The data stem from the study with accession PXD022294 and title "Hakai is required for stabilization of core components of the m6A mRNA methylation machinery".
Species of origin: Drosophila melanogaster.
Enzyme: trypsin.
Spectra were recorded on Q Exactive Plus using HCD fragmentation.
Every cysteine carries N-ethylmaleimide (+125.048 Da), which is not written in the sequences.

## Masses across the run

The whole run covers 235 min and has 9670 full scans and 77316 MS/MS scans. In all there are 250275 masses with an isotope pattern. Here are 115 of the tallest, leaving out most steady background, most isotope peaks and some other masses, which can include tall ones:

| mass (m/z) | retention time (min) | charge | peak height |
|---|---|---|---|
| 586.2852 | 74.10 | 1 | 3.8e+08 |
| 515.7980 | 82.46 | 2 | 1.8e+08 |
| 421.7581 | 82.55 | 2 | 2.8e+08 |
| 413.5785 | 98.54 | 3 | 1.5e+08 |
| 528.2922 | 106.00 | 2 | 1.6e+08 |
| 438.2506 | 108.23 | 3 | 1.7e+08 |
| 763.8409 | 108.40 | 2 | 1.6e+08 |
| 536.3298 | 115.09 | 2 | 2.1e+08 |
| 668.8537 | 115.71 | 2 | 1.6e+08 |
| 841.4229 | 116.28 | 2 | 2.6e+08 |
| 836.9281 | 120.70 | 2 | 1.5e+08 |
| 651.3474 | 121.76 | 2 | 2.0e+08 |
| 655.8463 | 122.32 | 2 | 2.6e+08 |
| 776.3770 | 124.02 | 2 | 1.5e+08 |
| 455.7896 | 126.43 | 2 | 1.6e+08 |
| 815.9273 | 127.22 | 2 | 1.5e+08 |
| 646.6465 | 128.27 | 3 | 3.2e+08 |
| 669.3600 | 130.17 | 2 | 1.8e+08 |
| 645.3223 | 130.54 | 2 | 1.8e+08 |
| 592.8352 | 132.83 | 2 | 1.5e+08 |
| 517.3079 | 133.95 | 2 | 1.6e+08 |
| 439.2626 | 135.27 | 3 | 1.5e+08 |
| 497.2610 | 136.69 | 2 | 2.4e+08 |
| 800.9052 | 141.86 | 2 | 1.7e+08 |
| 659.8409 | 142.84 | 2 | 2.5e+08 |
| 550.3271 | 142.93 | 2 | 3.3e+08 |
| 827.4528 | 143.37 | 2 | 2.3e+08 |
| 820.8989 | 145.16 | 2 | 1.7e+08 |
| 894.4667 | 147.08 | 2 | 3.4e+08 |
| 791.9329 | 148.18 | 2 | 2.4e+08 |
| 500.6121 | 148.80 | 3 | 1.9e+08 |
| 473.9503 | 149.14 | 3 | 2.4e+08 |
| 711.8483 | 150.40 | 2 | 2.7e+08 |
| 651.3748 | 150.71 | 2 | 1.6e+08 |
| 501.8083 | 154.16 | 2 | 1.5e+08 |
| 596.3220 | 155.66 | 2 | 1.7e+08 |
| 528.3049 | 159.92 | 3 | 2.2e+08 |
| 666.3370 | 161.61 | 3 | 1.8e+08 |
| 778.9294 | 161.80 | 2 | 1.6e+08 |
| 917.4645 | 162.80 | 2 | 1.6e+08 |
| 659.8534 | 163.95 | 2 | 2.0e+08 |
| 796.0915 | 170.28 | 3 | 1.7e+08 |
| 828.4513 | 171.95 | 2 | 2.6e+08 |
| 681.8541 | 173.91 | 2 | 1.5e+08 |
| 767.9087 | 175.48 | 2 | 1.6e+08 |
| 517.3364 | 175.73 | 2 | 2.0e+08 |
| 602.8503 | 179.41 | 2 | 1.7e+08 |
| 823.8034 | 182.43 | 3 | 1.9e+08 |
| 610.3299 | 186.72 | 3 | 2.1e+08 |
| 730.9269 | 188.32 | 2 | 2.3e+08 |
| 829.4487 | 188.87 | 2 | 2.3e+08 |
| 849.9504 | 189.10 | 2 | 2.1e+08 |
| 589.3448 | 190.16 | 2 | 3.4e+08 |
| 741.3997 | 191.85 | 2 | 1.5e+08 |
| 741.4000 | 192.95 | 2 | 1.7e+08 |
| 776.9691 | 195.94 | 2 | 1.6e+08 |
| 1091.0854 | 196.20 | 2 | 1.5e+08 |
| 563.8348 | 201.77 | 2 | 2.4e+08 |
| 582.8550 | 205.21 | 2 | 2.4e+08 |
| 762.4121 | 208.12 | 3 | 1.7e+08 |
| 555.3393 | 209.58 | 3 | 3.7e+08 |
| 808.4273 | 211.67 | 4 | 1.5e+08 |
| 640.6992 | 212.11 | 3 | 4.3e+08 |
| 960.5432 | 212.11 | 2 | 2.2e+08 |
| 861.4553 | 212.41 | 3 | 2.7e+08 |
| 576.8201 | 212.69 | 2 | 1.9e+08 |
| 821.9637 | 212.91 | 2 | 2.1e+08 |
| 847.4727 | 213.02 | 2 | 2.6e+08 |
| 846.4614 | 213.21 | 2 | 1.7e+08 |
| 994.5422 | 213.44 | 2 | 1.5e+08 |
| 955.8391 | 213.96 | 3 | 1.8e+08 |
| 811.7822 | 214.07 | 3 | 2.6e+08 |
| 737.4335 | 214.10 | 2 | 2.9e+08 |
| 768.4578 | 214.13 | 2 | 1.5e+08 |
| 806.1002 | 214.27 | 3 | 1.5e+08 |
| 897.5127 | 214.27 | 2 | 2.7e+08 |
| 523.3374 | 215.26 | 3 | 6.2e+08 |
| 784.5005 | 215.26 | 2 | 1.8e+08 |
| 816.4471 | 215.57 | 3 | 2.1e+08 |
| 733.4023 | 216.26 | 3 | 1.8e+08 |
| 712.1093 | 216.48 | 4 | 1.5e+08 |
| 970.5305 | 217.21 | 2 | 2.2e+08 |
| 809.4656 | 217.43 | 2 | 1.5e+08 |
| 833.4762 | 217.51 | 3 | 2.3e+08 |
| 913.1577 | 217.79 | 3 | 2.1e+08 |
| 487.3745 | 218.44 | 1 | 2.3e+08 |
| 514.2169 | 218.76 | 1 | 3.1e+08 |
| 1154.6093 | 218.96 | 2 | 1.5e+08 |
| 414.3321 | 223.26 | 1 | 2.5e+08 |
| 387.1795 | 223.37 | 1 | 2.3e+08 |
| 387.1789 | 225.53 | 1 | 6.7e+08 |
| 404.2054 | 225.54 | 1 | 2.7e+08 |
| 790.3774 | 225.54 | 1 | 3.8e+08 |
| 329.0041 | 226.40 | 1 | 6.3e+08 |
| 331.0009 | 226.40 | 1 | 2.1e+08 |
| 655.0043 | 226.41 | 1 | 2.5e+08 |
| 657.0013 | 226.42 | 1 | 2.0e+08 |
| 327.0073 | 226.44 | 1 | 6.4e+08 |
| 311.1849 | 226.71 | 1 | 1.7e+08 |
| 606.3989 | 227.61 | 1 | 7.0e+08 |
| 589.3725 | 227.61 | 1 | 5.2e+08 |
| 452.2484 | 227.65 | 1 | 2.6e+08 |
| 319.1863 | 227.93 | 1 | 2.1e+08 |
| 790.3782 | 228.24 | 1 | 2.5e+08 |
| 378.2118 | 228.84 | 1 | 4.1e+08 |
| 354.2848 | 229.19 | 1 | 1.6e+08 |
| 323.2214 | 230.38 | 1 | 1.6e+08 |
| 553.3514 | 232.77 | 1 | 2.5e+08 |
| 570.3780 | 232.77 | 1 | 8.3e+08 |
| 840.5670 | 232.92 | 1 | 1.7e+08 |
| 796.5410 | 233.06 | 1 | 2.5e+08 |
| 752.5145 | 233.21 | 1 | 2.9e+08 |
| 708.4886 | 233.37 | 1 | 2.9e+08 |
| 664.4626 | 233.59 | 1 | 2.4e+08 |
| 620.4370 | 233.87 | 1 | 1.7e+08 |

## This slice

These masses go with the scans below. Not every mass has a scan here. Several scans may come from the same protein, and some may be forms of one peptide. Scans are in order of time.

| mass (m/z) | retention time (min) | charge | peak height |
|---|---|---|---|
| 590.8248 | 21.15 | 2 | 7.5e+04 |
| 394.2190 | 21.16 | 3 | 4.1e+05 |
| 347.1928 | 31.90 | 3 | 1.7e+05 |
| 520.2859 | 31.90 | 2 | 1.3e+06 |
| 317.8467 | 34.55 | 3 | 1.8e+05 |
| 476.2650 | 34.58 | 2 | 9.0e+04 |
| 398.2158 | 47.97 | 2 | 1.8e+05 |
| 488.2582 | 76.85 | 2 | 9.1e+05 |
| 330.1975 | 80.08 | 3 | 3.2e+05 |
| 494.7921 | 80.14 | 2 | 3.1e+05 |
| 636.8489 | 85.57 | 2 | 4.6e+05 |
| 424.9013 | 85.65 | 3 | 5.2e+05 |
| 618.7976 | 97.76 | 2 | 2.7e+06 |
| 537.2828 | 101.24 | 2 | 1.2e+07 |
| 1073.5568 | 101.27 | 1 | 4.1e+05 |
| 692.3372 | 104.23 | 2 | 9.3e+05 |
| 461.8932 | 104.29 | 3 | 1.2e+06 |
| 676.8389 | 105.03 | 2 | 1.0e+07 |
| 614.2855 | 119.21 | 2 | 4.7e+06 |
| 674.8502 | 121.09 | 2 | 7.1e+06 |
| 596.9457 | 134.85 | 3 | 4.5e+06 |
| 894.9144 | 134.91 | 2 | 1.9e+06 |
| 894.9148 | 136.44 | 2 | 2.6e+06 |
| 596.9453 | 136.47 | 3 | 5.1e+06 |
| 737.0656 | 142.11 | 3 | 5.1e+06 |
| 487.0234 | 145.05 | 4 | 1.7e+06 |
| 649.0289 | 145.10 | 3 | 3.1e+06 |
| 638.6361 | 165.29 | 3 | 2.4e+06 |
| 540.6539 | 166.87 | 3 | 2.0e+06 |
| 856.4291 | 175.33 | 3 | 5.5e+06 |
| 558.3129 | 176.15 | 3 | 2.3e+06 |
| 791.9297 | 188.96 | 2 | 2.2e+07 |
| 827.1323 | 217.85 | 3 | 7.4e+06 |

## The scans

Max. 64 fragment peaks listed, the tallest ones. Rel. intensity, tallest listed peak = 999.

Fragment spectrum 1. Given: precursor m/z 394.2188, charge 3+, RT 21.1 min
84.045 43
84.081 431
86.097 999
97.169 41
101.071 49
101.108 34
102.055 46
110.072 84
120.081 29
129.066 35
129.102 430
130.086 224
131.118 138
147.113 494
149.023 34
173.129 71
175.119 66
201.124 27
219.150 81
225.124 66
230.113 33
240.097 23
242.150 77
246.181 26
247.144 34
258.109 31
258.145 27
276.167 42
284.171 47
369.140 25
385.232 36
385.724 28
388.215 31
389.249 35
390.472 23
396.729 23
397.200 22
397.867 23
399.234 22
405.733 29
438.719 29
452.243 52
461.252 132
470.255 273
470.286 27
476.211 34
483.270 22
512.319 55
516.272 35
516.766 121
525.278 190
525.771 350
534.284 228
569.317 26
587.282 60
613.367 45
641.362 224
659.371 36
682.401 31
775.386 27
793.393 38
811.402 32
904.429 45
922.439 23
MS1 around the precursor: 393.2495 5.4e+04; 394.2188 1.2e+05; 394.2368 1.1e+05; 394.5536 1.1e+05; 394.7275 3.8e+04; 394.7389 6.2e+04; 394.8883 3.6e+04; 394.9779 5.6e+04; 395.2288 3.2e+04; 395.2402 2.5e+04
Ion assignments:
84.045 Imm-E-H2O
84.081 Imm-K-NH3
86.097 Imm-L/I
101.071 Imm-Q
101.108 Imm-K
102.055 Imm-E
110.072 Imm-H
129.102 y1-H2O
130.086 y1-NH3
147.113 y1
225.124 b2-NH3
230.113 int(QE-CO)
240.097 int(QE-H2O)
242.150 b2
258.109 int(QE)
284.171 y2
388.215 p-H2O³⁺
396.729 y6-H2O²⁺
399.234 int(IRE)
405.733 y6²⁺
461.252 y7-H2O²⁺
470.255 y7²⁺
525.278 y8-H2O²⁺
525.771 y8-NH3²⁺
534.284 y8²⁺
569.317 y4
682.401 y5
Match: LQEQIREHK
Estimated probability: 99%

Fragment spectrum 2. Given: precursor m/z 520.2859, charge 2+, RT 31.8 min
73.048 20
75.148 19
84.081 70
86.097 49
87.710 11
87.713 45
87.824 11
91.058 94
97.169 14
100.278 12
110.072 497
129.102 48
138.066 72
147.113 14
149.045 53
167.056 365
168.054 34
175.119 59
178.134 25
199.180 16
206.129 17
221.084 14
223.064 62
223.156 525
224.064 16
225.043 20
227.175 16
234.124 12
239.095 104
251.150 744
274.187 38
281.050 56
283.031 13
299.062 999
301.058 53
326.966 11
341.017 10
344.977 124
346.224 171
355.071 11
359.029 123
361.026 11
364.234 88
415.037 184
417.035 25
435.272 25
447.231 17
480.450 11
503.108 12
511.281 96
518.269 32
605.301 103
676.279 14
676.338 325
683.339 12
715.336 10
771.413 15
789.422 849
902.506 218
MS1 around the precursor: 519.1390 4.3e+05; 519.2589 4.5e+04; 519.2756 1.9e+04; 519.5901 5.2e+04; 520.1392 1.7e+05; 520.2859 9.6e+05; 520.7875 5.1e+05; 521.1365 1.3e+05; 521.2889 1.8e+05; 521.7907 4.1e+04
Ion assignments:
86.097 Imm-L/I
110.072 Imm-H
175.119 y1
199.180 int(LL-CO)
223.156 a2
227.175 int(LL)
251.150 b2
346.224 b3-H2O
364.234 b3
435.272 b4
447.231 y4
511.281 p-H2O²⁺
518.269 y5
605.301 y6
676.338 y7
771.413 y8-H2O
789.422 y8
902.506 y9
Match: HLLASASNAR
Estimated probability: 99%

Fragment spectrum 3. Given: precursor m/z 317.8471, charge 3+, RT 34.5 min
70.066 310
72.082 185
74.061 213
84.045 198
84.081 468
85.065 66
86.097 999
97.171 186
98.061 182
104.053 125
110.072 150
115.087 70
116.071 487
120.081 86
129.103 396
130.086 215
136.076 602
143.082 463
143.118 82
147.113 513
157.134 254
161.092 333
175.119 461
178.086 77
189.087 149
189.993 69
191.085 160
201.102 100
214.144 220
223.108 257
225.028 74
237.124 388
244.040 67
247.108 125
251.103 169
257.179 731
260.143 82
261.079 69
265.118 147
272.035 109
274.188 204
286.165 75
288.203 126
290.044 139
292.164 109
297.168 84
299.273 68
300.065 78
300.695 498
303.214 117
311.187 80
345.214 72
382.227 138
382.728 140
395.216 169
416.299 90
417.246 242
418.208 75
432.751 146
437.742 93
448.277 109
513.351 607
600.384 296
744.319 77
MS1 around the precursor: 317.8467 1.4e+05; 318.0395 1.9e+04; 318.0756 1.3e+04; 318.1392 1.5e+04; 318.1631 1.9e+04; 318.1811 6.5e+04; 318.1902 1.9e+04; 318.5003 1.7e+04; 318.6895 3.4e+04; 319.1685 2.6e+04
Ion assignments:
70.066 Imm-P
74.061 Imm-T
84.081 Imm-K-NH3
86.097 Imm-L/I
136.076 Imm-Y
161.092 a2
175.119 y1
189.087 b2
257.179 y4²⁺
300.695 y5²⁺
303.214 y2
382.227 y6²⁺
416.299 y3
432.751 y7²⁺
513.351 y4
600.384 y5
Match: STYSPIKR
Estimated probability: 99%

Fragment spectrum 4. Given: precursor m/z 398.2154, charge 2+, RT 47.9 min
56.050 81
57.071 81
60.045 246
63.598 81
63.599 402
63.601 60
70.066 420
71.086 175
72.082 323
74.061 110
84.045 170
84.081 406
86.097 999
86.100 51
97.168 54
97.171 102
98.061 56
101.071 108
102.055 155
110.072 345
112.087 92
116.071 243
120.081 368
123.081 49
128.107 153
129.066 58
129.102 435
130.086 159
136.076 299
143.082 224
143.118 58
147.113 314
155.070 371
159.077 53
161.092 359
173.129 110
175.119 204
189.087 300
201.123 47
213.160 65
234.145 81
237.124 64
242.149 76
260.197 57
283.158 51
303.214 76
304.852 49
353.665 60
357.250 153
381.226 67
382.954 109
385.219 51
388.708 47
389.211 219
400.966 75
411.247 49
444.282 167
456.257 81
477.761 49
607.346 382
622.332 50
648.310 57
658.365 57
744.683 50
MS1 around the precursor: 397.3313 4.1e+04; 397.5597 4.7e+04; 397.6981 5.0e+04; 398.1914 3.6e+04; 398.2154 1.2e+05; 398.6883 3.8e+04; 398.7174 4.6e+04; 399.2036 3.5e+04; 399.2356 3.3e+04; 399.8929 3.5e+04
Against scan 3, this peptide measures about 156.10 Da lighter. Shared peaks include scan 3's b2. Moved by the same mass: scan 3's y2 to 147.113 (y1 here), y3 to 260.197 (y2 here), y4 to 357.250 (y3 here), y5 to 444.282 (y4 here).
Ion assignments:
60.045 a1
70.066 Imm-P
74.061 Imm-T
84.081 Imm-K-NH3
86.097 Imm-L/I
129.102 y1-H2O
130.086 y1-NH3
136.076 Imm-Y
147.113 y1
161.092 a2
189.087 b2
260.197 y2
357.250 y3
389.211 p-H2O²⁺
444.282 y4
607.346 y5
Match: STYSPIK
Estimated probability: 99%

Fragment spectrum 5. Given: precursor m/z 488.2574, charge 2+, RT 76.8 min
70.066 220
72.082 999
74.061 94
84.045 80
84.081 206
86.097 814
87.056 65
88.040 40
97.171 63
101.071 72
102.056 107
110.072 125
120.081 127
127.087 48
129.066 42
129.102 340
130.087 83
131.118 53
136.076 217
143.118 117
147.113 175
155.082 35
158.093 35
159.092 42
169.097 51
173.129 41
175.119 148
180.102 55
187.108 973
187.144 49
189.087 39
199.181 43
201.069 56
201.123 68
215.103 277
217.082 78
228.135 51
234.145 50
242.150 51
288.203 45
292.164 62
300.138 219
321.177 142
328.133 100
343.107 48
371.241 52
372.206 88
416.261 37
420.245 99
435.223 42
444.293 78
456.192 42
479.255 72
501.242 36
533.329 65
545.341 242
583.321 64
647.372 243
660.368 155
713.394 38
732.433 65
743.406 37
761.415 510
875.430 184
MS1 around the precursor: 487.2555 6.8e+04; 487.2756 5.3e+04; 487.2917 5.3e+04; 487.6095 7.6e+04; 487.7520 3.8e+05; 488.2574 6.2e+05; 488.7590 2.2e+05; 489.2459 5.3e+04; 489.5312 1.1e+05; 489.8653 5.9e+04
Ion assignments:
72.082 Imm-V
74.061 Imm-T
86.097 Imm-L/I
88.040 a1
158.093 y1-NH3
173.129 int(VT-CO)
175.119 y1
187.108 a2
189.087 int(TD-CO)
201.123 int(VT)
215.103 b2
217.082 int(TD)
288.203 y2
372.206 y7-H2O²⁺
444.293 y4
479.255 p-H2O²⁺
545.341 y5
660.368 y6
743.406 y7-H2O
761.415 y7
Match: DVTDTGVLR
Estimated probability: 99%

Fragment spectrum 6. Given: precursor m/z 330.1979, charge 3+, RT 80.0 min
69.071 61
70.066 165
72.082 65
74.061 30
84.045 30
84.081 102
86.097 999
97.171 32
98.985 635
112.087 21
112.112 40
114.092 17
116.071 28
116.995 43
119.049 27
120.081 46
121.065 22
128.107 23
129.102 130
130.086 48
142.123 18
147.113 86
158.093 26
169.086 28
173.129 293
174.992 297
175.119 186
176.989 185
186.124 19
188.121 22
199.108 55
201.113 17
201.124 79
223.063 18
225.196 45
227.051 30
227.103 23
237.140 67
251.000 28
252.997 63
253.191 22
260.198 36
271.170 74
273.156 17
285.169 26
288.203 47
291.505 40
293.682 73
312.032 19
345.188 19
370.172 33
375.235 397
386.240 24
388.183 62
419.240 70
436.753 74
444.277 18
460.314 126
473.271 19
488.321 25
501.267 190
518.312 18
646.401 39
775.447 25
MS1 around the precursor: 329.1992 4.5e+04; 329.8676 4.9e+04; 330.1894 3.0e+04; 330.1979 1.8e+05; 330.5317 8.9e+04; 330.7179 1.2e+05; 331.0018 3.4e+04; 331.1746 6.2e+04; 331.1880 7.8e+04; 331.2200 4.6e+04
Ion assignments:
84.081 Imm-K-NH3
86.097 Imm-L/I
112.087 Imm-R-NH3
158.093 y1-NH3
175.119 y1
188.121 y3²⁺
273.156 b3
288.203 y2
370.172 b4-H2O
375.235 y3
388.183 b4
473.271 a5
488.321 y4
501.267 b5
Match: SGKDLISLR
Estimated probability: 99%

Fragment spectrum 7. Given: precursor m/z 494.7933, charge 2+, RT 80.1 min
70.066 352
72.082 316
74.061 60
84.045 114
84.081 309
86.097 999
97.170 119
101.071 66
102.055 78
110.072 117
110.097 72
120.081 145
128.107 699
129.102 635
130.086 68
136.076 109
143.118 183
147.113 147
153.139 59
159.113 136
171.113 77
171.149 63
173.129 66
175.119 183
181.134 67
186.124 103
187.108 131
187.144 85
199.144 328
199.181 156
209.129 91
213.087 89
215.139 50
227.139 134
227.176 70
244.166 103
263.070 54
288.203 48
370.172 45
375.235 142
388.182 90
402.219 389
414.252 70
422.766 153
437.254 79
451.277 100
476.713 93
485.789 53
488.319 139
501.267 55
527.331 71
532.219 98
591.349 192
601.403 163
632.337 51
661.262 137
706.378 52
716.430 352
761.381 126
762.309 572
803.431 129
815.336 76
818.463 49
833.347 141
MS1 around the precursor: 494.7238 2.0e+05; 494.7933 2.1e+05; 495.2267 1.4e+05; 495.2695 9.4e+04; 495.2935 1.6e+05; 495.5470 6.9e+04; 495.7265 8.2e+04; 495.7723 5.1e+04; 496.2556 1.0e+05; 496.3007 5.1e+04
The same neutral mass as scan 6, in a different charge state and at about the same time. Recurring here: that scan's b4, b5, y1, y2, y3 and y4.
Ion assignments:
84.081 Imm-K-NH3
86.097 Imm-L/I
175.119 y1
288.203 y2
370.172 b4-H2O
375.235 y3
388.182 b4
414.252 y7-NH3²⁺
422.766 y7²⁺
451.277 y8²⁺
485.789 p-H2O²⁺
488.319 y4
501.267 b5
601.403 y5
716.430 y6
Match: SGKDLISLR
Estimated probability: 99%

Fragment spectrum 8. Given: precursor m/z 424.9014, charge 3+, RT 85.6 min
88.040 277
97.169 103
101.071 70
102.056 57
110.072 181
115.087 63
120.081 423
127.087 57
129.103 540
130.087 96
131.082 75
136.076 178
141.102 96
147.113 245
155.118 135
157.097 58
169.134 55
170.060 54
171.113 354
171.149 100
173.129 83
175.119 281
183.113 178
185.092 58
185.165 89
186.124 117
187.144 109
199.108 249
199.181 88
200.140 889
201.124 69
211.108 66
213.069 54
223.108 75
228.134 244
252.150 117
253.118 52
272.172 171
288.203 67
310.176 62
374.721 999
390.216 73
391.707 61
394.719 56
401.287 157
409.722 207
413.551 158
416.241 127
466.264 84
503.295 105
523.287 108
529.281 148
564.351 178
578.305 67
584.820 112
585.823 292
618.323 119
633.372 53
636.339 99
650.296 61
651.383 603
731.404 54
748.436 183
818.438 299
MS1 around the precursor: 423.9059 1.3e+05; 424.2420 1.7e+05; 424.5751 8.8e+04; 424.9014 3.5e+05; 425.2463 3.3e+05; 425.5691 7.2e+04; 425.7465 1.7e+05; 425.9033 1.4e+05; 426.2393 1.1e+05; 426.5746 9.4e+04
Ion assignments:
88.040 Imm-D
102.056 Imm-E
129.103 y1-H2O
130.087 y1-NH3
147.113 y1
200.140 a2
201.124 y2-NH3
211.108 b2-NH3
228.134 b2
252.150 y4²⁺
409.722 y7²⁺
466.264 y8²⁺
503.295 y4
523.287 y9²⁺
618.323 y5
731.404 y6
818.438 y7
Match: NINISIDERAK
Estimated probability: 99%

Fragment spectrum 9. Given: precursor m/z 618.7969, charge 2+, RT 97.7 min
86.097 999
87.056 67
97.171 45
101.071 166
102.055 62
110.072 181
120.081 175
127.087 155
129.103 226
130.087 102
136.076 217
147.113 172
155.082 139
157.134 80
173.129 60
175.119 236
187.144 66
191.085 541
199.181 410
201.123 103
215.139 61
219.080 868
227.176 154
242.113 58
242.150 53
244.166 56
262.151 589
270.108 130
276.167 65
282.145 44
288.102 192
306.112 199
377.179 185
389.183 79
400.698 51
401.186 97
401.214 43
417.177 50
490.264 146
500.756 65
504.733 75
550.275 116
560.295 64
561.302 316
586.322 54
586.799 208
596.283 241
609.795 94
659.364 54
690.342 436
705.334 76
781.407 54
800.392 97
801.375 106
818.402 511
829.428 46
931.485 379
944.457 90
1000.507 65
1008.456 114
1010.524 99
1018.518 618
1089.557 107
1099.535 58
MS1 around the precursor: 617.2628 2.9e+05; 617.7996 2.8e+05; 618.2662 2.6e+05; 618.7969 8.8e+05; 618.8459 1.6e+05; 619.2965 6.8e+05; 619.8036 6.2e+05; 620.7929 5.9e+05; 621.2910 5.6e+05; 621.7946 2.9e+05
Ion assignments:
86.097 Imm-L/I
101.071 Imm-Q
102.055 Imm-E
155.082 b2-CH4SO
173.129 int(SL-CO)
175.119 y1
191.085 a2
201.123 int(SL)
219.080 b2
242.113 b3-CH4SO
242.150 int(LQ)
262.151 y2
288.102 b3-H2O
306.112 b3
377.179 y3
400.698 y7-H2O²⁺
401.186 b4-H2O
490.264 y4
500.756 y9-H2O²⁺
561.302 y5
586.799 p-CH4SO²⁺
609.795 p-H2O²⁺
690.342 y6
800.392 y7-H2O
801.375 y7-NH3
818.402 y7
931.485 y8
1000.507 y9-H2O
1018.518 y9
1089.557 y10
Match: M(+15.99)ASLQEALDSR
Estimated probability: 99%

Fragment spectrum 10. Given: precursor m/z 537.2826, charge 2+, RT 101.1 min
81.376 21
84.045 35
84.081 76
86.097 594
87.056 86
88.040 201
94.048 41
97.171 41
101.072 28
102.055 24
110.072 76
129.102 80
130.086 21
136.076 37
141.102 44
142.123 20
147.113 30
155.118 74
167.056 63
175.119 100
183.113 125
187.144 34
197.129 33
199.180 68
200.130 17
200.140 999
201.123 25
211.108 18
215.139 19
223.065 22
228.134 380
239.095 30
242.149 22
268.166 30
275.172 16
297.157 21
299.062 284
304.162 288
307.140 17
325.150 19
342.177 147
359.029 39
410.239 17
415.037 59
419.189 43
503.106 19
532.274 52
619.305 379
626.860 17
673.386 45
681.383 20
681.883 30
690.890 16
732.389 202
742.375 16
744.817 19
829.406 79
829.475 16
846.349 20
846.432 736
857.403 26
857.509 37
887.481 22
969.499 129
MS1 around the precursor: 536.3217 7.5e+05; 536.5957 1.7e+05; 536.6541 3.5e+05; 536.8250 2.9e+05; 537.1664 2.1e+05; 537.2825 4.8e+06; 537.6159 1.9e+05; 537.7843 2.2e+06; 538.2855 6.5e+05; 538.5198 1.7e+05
Relative to scan 8, this peptide measures about 199.13 Da lighter. Shared peaks include that scan's b2. Moved by the same mass: scan 8's y4 to 304.162 (y2 here), y5 to 419.189 (y3 here), y6 to 532.274 (y4 here), y7 to 619.305 (y5 here).
Ion assignments:
84.045 Imm-E-H2O
86.097 Imm-L/I
87.056 a1
88.040 Imm-D
102.055 Imm-E
175.119 y1
183.113 int(IS-H2O)
200.140 a2
201.123 int(IS)
211.108 b2-NH3
228.134 b2
304.162 y2
325.150 b3-NH3
342.177 b3
419.189 y3
532.274 y4
619.305 y5
732.389 y6
829.406 y7-NH3
846.432 y7
Match: NINISIDER
Estimated probability: 99%

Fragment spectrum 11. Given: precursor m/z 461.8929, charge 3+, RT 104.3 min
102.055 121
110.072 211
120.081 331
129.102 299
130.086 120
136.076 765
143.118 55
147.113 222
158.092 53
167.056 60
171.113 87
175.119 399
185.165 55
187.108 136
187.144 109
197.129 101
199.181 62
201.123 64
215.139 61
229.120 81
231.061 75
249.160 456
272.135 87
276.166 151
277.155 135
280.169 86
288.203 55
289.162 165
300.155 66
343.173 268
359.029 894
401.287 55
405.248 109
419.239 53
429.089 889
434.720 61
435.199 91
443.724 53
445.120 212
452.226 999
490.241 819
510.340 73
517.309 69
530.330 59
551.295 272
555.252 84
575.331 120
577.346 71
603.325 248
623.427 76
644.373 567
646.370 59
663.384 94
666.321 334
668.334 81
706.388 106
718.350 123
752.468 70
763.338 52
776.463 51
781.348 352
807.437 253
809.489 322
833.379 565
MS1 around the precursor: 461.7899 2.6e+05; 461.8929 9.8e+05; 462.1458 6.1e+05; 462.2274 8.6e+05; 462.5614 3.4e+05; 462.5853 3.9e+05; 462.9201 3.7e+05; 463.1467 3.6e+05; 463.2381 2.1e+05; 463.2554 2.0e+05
Ion assignments:
102.055 Imm-E
120.081 Imm-F
136.076 Imm-Y
158.092 y1-NH3
175.119 y1
201.123 int(LD-CO)
229.120 int(LD)
231.061 int(DD)
272.135 y2-NH3
289.162 y2
343.173 b3
435.199 y3-NH3
452.226 y3
490.241 b4
551.295 y4
575.331 a5
603.325 b5
666.321 y5
718.350 b6
763.338 y6-H2O
781.348 y6
833.379 b7
Match: RGEFLDDVYNR
Estimated probability: 99%

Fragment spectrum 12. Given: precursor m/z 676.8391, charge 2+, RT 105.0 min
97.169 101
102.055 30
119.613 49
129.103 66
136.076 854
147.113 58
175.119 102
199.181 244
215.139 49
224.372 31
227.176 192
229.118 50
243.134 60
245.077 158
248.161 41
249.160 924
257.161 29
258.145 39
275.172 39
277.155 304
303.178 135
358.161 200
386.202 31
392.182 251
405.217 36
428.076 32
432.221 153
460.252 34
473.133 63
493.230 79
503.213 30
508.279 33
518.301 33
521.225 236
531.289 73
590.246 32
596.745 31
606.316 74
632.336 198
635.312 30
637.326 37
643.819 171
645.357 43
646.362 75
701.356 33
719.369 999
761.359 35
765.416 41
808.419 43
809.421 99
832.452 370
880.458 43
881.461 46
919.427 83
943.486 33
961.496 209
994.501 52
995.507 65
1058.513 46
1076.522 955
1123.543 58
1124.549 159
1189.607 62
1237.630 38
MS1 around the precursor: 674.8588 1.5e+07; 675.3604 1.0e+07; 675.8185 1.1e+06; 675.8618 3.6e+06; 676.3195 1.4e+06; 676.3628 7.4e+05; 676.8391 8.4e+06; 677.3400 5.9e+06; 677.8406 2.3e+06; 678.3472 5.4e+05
Ion assignments:
102.055 Imm-E
136.076 Imm-Y
175.119 y1
215.139 int(EI-CO)
229.118 int(LD)
243.134 int(EI)
245.077 int(DE)
249.160 a2
277.155 b2
303.178 y2
358.161 int(LDE)
392.182 b3
432.221 y3
493.230 a4
503.213 b4-H2O
521.225 b4
531.289 y4
632.336 y5
701.356 y6-H2O
719.369 y6
832.452 y7
943.486 y8-H2O
961.496 y8
1058.513 y9-H2O
1076.522 y9
1189.607 y10
Match: YLDEISTVEQR
Estimated probability: 99%

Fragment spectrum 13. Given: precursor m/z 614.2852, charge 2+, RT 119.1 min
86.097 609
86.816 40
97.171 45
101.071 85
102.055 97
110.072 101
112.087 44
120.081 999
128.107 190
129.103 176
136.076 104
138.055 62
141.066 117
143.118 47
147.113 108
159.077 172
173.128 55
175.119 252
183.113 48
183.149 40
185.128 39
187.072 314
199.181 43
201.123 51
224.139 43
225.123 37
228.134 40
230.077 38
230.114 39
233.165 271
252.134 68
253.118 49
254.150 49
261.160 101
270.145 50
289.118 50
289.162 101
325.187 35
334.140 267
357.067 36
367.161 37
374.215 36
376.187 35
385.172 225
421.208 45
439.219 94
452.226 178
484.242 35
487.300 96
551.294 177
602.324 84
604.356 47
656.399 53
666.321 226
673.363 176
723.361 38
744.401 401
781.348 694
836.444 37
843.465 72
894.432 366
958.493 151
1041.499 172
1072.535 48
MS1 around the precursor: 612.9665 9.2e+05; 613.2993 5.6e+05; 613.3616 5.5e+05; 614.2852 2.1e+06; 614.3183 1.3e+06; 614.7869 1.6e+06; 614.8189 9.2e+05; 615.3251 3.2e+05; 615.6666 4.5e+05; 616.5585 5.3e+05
Relative to scan 11, the neutral mass is about 156.10 Da lighter. The peaks in common include scan 11's y1, y2, y3, y4, y5 and y6. Shifted by that mass: that scan's b3 to 187.072 (b2 here), b4 to 334.140 (b3 here).
Ion assignments:
86.097 Imm-L/I
102.055 Imm-E
112.087 Imm-R-NH3
120.081 Imm-F
136.076 Imm-Y
159.077 a2
175.119 y1
187.072 b2
233.165 int(FL-CO)
261.160 int(FL)
289.162 y2
334.140 b3
376.187 int(FLD)
452.226 y3
551.294 y4
666.321 y5
781.348 y6
894.432 y7
1041.499 y8
Match: GEFLDDVYNR
Estimated probability: 99%

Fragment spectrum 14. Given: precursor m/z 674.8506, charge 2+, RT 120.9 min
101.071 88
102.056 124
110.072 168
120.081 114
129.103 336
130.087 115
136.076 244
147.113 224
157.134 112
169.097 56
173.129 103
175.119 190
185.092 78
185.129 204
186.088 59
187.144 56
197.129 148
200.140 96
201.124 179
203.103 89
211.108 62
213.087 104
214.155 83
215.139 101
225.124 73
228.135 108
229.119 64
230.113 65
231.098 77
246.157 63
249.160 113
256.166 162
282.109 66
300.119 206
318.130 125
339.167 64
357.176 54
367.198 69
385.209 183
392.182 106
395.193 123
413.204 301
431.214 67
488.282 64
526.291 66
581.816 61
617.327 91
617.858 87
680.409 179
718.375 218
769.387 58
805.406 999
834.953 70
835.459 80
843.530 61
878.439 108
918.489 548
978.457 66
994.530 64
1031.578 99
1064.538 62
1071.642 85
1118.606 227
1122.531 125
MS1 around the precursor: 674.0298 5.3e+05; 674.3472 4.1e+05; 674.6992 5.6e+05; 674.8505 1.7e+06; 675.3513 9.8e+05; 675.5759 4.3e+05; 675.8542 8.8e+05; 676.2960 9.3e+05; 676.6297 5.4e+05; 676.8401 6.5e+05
Ion assignments:
102.056 a1
157.134 int(LA-CO)
173.129 int(SL-CO)
175.119 y1
185.129 int(LA)
201.124 int(SL)
203.103 a2
213.087 b2-H2O
231.098 b2
246.157 y2
300.119 b3-H2O
318.130 b3
413.204 b4-H2O
431.214 b4
488.282 y4
526.291 b5-H2O
617.327 y5
718.375 y6
805.406 y7
918.489 y8
1031.578 y9
1118.606 y10
Match: ETSLLSTEELAR
Estimated probability: 99%

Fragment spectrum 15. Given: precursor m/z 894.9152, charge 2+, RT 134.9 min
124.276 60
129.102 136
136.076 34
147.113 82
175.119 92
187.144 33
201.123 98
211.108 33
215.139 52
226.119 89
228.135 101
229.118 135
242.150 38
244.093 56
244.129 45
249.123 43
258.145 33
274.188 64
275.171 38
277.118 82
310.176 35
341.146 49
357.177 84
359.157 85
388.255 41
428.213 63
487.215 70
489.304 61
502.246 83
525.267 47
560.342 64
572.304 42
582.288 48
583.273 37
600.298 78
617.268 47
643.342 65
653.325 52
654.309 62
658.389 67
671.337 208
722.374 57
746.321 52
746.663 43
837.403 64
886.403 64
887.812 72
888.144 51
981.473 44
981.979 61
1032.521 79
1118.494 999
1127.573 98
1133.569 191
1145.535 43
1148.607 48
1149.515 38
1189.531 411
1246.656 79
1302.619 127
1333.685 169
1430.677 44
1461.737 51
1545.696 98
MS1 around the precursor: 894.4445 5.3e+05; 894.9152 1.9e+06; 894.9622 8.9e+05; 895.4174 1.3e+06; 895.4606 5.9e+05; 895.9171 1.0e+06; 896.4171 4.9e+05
Ion assignments:
175.119 y1
226.119 b2-H2O
242.150 int(QL)
244.093 int(DQ)
244.129 b2
249.123 int(FE-CO)
274.188 y2
277.118 int(FE)
341.146 b3-H2O
357.177 int(DQL)
359.157 b3
428.213 int(DQLA)
487.215 b4
502.246 y3
572.304 a5
582.288 b5-H2O
583.273 b5-NH3
600.298 b5
617.268 y4
643.342 a6
653.325 b6-H2O
654.309 b6-NH3
671.337 b6
746.321 y5
837.403 y13²⁺
886.403 p-NH3²⁺
1118.494 y8
1189.531 y9
1302.619 y10
1430.677 y11
1545.696 y12
Match: DKDQLAPQFEDCVR
Estimated probability: 99%

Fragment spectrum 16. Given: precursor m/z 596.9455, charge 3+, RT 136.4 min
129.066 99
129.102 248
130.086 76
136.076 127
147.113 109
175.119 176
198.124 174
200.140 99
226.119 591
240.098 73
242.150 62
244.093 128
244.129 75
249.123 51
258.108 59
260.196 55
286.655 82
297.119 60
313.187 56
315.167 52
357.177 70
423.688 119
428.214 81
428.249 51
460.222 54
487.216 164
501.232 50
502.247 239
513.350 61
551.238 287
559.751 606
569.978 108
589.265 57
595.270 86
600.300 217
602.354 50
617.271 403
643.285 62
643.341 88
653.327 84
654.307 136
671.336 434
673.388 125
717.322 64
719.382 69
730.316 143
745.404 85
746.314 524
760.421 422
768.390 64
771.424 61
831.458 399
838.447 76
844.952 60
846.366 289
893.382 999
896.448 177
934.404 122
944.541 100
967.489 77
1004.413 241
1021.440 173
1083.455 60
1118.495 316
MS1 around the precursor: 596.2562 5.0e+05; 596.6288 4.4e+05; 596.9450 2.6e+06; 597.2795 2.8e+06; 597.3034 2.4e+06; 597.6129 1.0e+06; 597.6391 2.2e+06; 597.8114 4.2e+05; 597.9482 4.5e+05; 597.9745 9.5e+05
The same neutral mass as scan 15, in a different charge state. The peaks in common include scan 15's b4, b5, b6, y1, y3, y4, y5 and y8.
Ion assignments:
175.119 y1
226.119 b2-H2O
244.093 int(DQ)
244.129 b2
357.177 int(DQL)
428.214 int(DQLA)
487.216 b4
502.247 y3
551.238 y8-NH3²⁺
559.751 y8²⁺
595.270 y9²⁺
600.300 b5
617.271 y4
643.341 a6
653.327 b6-H2O
654.307 b6-NH3
671.336 b6
746.314 y5
768.390 b7
893.382 y6
896.448 b8
1004.413 y7-NH3
1021.440 y7
1118.495 y8
Match: DKDQLAPQFEDCVR
Estimated probability: 99%
Probably co-isolated: IQAM(+15.99)EQELASANDLLK (3+, m/z 597.30): y1 147.113, b2 242.150, y2 260.196, b3 313.187, b4 460.222, b5 589.265, y5 602.354, y6 673.388, b6 717.322, y7 760.421, y8 831.458, b7 846.366, y9 944.541

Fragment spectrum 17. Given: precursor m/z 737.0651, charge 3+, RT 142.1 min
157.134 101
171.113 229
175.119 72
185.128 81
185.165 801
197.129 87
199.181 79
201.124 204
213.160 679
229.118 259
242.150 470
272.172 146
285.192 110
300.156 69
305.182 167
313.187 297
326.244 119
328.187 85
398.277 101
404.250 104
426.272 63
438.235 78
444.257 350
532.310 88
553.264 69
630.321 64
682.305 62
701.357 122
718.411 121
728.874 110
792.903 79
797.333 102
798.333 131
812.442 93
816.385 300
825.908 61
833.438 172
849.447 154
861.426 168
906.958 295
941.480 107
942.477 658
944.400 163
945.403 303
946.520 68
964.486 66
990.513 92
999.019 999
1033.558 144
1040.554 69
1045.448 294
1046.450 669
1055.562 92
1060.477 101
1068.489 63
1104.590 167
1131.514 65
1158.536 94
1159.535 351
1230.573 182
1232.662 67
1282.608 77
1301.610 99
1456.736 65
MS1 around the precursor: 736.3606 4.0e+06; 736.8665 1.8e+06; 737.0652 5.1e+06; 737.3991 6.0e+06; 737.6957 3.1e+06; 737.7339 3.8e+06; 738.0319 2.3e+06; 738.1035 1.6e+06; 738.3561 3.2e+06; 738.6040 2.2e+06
Ion assignments:
157.134 int(LA-CO)
185.128 int(LA)
185.165 a2
201.124 y2-NH3
213.160 b2
229.118 int(DL)
300.156 int(LAD)
305.182 y3
326.244 b3
404.250 y4
532.310 y5
718.411 y7
728.874 y14²⁺
792.903 y15²⁺
833.438 y8
849.447 y16²⁺
906.958 y17²⁺
942.477 y18²⁺
946.520 y9
990.513 y19-NH3²⁺
999.019 y19²⁺
1033.558 y10
1055.562 y20²⁺
1104.590 y11
1456.736 y14
Match: VLLADLQSHQASIDSVQVSAK
Estimated probability: 99%
Probably co-isolated: GLAALTFDEDYQK (2+, m/z 735.86): b2 171.113, b3 242.150, b4 313.187, b5 426.272, y3 438.235, y4 553.264, y5 682.305, y6 797.333, y7 944.400, y8 1045.448, y9 1158.536

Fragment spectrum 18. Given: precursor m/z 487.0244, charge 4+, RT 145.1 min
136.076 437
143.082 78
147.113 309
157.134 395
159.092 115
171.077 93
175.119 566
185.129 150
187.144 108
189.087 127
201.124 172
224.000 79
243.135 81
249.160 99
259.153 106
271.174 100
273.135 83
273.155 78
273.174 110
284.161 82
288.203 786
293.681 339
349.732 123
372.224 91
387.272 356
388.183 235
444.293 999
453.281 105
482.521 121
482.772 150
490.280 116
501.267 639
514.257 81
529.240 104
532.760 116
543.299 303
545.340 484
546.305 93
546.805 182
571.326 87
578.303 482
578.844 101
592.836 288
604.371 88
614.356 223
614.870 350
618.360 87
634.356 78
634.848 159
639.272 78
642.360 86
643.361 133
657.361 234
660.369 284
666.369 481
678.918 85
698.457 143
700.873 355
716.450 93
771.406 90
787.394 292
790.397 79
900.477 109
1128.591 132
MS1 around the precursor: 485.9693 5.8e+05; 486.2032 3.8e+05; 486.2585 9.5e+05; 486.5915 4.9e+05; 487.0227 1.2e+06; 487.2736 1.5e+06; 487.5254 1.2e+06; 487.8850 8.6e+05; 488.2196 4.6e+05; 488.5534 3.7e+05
Relative to scan 7, this peptide measures about 956.50 Da heavier. Shared peaks include scan 7's b4, b5, y1 and y2.
Ion assignments:
175.119 y1
201.124 int(IS)
271.174 y2-NH3
273.155 b3
273.174 y5²⁺
288.203 y2
387.272 y3
388.183 b4
444.293 y4
482.521 p-H2O⁴⁺
482.772 p-NH3⁴⁺
501.267 b5
543.299 b10²⁺
545.340 y5
592.836 b11²⁺
614.356 b6
634.356 b12-H2O²⁺
634.848 b12-NH3²⁺
642.360 y6-H2O
643.361 b12²⁺
657.361 y12-H2O²⁺
660.369 y6
666.369 y12²⁺
700.873 b13²⁺
Match: SGKDLISLRDVTDTGVLR
Estimated probability: 99%

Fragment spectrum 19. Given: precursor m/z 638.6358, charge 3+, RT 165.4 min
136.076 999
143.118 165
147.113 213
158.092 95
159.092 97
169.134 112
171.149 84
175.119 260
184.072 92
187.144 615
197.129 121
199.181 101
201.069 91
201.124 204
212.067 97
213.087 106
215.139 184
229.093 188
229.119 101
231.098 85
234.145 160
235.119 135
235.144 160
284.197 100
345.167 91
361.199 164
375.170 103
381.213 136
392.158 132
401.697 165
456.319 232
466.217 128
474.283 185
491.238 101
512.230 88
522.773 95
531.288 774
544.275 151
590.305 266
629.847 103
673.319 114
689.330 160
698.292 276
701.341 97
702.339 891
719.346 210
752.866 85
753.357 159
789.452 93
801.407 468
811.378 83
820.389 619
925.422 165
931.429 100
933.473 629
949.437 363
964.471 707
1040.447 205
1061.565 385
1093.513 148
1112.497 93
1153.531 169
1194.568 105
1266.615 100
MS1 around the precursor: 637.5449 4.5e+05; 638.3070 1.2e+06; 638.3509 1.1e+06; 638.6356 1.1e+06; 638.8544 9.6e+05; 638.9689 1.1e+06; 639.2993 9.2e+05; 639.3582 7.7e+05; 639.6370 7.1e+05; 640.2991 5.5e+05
Ion assignments:
136.076 Imm-Y
147.113 y1
212.067 b2-NH3
229.093 b2
375.170 y2
392.158 b3
512.230 y3
689.330 y11-NH3²⁺
698.292 y5
752.866 y12-H2O²⁺
753.357 y12-NH3²⁺
811.378 y6
925.422 y7
1040.447 y8
1153.531 y9
1266.615 y10
Match: NNYQQLLDNLGEHCK
Estimated probability: 90%
Probably co-isolated: HPQAGVETEYVCLWR (3+, m/z 638.31): y1 175.119, b2 235.119, y2 361.199, y3 474.283, b5 491.238, b6 590.305, y4 702.339, b7 719.346, y5 801.407, b9 949.437, y6 964.471, y7 1093.513, b10 1112.497, y8 1194.568

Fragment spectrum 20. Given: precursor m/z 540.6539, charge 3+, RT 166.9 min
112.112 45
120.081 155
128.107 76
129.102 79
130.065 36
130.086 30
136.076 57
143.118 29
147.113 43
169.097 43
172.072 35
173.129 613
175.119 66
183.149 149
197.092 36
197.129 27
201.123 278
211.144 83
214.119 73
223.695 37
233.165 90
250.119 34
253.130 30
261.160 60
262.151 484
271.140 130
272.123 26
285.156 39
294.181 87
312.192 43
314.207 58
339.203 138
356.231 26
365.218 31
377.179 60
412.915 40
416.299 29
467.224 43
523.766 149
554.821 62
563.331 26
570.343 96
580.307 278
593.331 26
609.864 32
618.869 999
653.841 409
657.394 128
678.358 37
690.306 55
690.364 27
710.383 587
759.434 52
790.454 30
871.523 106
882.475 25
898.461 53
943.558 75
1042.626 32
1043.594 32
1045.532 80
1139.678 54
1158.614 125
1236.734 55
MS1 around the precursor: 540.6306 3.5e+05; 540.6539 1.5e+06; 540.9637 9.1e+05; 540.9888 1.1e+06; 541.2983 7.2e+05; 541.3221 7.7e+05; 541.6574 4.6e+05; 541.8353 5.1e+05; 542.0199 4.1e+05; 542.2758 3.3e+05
Ion assignments:
129.102 y1-H2O
130.086 y1-NH3
147.113 y1
197.092 b2-NH3
214.119 b2
253.130 b3-H2O
271.140 b3
285.156 int(NGL)
294.181 int(PPV)
365.218 int(GLPP)
416.299 y3
570.343 y10²⁺
593.331 int(PPVAID)
609.864 y11-H2O²⁺
618.869 y11²⁺
759.434 y6
943.558 y8
1042.626 y9
1139.678 y10
1236.734 y11
Match: VNGLPPVAIDLDRIK
Estimated probability: 99%

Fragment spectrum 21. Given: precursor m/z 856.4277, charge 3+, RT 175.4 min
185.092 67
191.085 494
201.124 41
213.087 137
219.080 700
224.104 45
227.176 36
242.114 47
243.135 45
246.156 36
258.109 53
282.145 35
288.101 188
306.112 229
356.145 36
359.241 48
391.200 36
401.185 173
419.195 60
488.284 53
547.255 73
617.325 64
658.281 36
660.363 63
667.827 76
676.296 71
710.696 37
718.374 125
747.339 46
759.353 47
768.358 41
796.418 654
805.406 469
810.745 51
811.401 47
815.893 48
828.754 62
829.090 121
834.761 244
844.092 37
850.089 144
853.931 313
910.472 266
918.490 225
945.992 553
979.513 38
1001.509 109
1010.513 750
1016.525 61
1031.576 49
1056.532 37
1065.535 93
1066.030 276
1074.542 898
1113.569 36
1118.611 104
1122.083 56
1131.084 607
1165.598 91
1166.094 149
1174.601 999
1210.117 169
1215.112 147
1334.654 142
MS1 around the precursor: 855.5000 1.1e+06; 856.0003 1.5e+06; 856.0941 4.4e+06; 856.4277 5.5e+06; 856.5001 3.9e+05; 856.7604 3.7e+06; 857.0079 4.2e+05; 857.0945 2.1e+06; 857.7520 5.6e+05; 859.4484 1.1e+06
Ion assignments:
191.085 a2
201.124 int(SL)
219.080 b2
227.176 int(LL)
242.114 b3-CH4SO
243.135 int(EL)
246.156 y2
258.109 int(QE)
288.101 b3-H2O
306.112 b3
359.241 y3
391.200 a4
401.185 b4-H2O
419.195 b4
488.284 y4
547.255 b5
617.325 y5
658.281 b6-H2O
676.296 b6
718.374 y6
747.339 b7
759.353 b14-H2O²⁺
768.358 b14²⁺
796.418 y14²⁺
805.406 y7
815.893 b15-H2O²⁺
834.761 p-CH4SO³⁺
850.089 p-H2O³⁺
853.931 y15²⁺
910.472 y16²⁺
918.490 y8
945.992 y17²⁺
1001.509 y18-H2O²⁺
1010.513 y18²⁺
1031.576 y9
1065.535 y19-H2O²⁺
1066.030 y19-NH3²⁺
1074.542 y19²⁺
1118.611 y10
1122.083 y20-H2O²⁺
1131.084 y20²⁺
1165.598 y21-H2O²⁺
1166.094 y21-NH3²⁺
1174.601 y21²⁺
1210.117 y22²⁺
Match: M(+15.99)ASLQEALDSRETSLLSTEELAR picked at isotope +1
Estimated probability: 99%

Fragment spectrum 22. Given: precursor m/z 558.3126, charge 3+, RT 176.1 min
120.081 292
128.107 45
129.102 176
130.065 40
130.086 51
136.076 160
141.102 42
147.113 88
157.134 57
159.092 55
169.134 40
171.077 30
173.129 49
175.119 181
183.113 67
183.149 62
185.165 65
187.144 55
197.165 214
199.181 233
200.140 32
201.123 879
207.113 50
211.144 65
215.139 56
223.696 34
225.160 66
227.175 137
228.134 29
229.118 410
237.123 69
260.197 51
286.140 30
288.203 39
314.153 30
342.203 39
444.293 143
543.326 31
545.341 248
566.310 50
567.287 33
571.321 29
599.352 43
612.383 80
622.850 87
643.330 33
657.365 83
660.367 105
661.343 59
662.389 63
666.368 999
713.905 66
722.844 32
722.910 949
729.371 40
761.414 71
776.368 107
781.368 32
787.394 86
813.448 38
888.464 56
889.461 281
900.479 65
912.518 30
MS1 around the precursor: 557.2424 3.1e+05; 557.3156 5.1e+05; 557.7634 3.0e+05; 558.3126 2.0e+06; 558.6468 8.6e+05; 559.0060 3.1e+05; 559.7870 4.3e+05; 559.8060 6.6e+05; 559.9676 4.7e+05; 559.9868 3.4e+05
Against scan 18, the neutral mass is about 272.15 Da lighter. Recurring here: that scan's y1, y2, y4, y5, y6 and y12²⁺. Shifted by that mass: that scan's b5 to 229.118 (b2 here), b6 to 342.203 (b3 here).
Ion assignments:
175.119 y1
199.181 int(LI-CO)
201.123 a2
227.175 int(LI)
229.118 b2
288.203 y2
342.203 b3
444.293 y4
545.341 y5
566.310 y10²⁺
622.850 y11²⁺
657.365 y12-H2O²⁺
660.367 y6
666.368 y12²⁺
713.905 y13-H2O²⁺
722.910 y13²⁺
761.414 y7
813.448 b7
912.518 b8
Match: DLISLRDVTDTGVLR
Estimated probability: 99%

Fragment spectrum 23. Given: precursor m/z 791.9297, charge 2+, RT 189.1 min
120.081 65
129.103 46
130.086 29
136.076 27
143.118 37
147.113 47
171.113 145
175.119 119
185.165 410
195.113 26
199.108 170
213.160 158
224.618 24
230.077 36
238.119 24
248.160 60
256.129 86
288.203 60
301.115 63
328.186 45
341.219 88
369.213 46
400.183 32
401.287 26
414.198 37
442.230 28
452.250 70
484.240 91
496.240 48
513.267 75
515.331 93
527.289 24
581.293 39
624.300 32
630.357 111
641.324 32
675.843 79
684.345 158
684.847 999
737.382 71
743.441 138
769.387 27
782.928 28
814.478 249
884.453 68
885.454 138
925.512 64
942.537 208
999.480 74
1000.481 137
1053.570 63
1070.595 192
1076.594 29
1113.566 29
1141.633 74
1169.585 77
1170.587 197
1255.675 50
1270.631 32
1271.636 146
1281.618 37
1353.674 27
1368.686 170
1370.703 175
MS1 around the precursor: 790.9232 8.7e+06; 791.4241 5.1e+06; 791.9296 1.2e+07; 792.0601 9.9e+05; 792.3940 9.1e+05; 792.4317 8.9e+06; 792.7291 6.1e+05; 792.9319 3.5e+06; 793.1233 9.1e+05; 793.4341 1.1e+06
Ion assignments:
175.119 y1
185.165 a2
213.160 b2
230.077 int(DN)
288.203 y2
301.115 int(DNA)
328.186 b3
341.219 int(NLL)
400.183 int(VDNA)
401.287 y3
414.198 int(ALDN)
442.230 b4
496.240 b5-NH3
513.267 b5
515.331 y4
527.289 y9-NH3²⁺
624.300 b6-NH3
630.357 y5
641.324 b6
743.441 y6
769.387 b7
782.928 p-H2O²⁺
814.478 y7
925.512 y8-NH3
942.537 y8
1053.570 y9-NH3
1070.595 y9
1141.633 y10
1255.675 y11
1353.674 y12-NH3
1370.703 y12
Match: LVDNAQQALDNLLR
Estimated probability: 99%
Probably co-isolated: LVPTGLDFGVEGFTK (2+, m/z 790.42): y1 147.113, y2 248.160, y4 452.250, y5 581.293, y7 737.382, y8 884.453, y9 999.480, y11 1169.585, y12 1270.631

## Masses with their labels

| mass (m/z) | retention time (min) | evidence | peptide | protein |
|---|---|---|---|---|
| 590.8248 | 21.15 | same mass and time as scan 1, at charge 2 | LQEQIREHK | shot |
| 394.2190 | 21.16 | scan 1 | LQEQIREHK | shot |
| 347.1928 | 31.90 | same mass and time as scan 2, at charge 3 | HLLASASNAR | shot |
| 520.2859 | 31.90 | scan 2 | HLLASASNAR | shot |
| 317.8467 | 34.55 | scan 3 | STYSPIKR | shot |
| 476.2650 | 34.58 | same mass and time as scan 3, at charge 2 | STYSPIKR | shot |
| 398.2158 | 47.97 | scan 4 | STYSPIK | shot |
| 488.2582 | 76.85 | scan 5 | DVTDTGVLR | shot |
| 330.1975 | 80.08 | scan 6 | SGKDLISLR | shot |
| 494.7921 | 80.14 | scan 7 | SGKDLISLR | shot |
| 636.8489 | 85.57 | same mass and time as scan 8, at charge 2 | NINISIDERAK | shot |
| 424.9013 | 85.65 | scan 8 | NINISIDERAK | shot |
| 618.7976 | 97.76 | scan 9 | M(+15.99)ASLQEALDSR | shot |
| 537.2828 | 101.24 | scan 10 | NINISIDER | shot |
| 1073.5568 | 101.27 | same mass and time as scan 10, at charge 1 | NINISIDER | shot |
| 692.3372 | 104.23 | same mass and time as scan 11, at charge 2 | RGEFLDDVYNR | shot |
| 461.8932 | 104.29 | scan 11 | RGEFLDDVYNR | shot |
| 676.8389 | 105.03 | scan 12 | YLDEISTVEQR | shot |
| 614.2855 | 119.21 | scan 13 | GEFLDDVYNR | shot |
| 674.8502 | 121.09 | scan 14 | ETSLLSTEELAR | shot |
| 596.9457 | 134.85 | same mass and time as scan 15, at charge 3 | DKDQLAPQFEDCVR | shot |
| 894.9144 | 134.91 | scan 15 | DKDQLAPQFEDCVR | shot |
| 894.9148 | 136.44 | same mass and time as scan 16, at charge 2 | DKDQLAPQFEDCVR | shot |
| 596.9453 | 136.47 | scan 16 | DKDQLAPQFEDCVR | shot |
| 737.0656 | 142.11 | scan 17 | VLLADLQSHQASIDSVQVSAK | shot |
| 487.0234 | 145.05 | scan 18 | SGKDLISLRDVTDTGVLR | shot |
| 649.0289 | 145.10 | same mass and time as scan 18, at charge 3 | SGKDLISLRDVTDTGVLR | shot |
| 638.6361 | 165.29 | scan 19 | NNYQQLLDNLGEHCK | shot |
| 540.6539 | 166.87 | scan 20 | VNGLPPVAIDLDRIK | shot |
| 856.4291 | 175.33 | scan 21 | M(+15.99)ASLQEALDSRETSLLSTEELAR picked at isotope +1 | shot |
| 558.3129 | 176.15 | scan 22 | DLISLRDVTDTGVLR | shot |
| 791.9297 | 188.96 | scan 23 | LVDNAQQALDNLLR | shot |
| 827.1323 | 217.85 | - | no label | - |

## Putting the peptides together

- Scans 1, 2, 3, 4, 5, 6, 7, 8, 9, 10, 11, 12, 13, 14, 15, 16, 17, 18, 19, 20, 21, 22 and 23: 21 peptides of Short stop, isoform H (shot, A1Z9J3). These scans cover residues 5246-5259, 5282-5296, 5340-5379, 5405-5415, 5419-5452, 5460-5491, 5503-5513, 5543-5557 and 5601-5608 of its 8805 residues.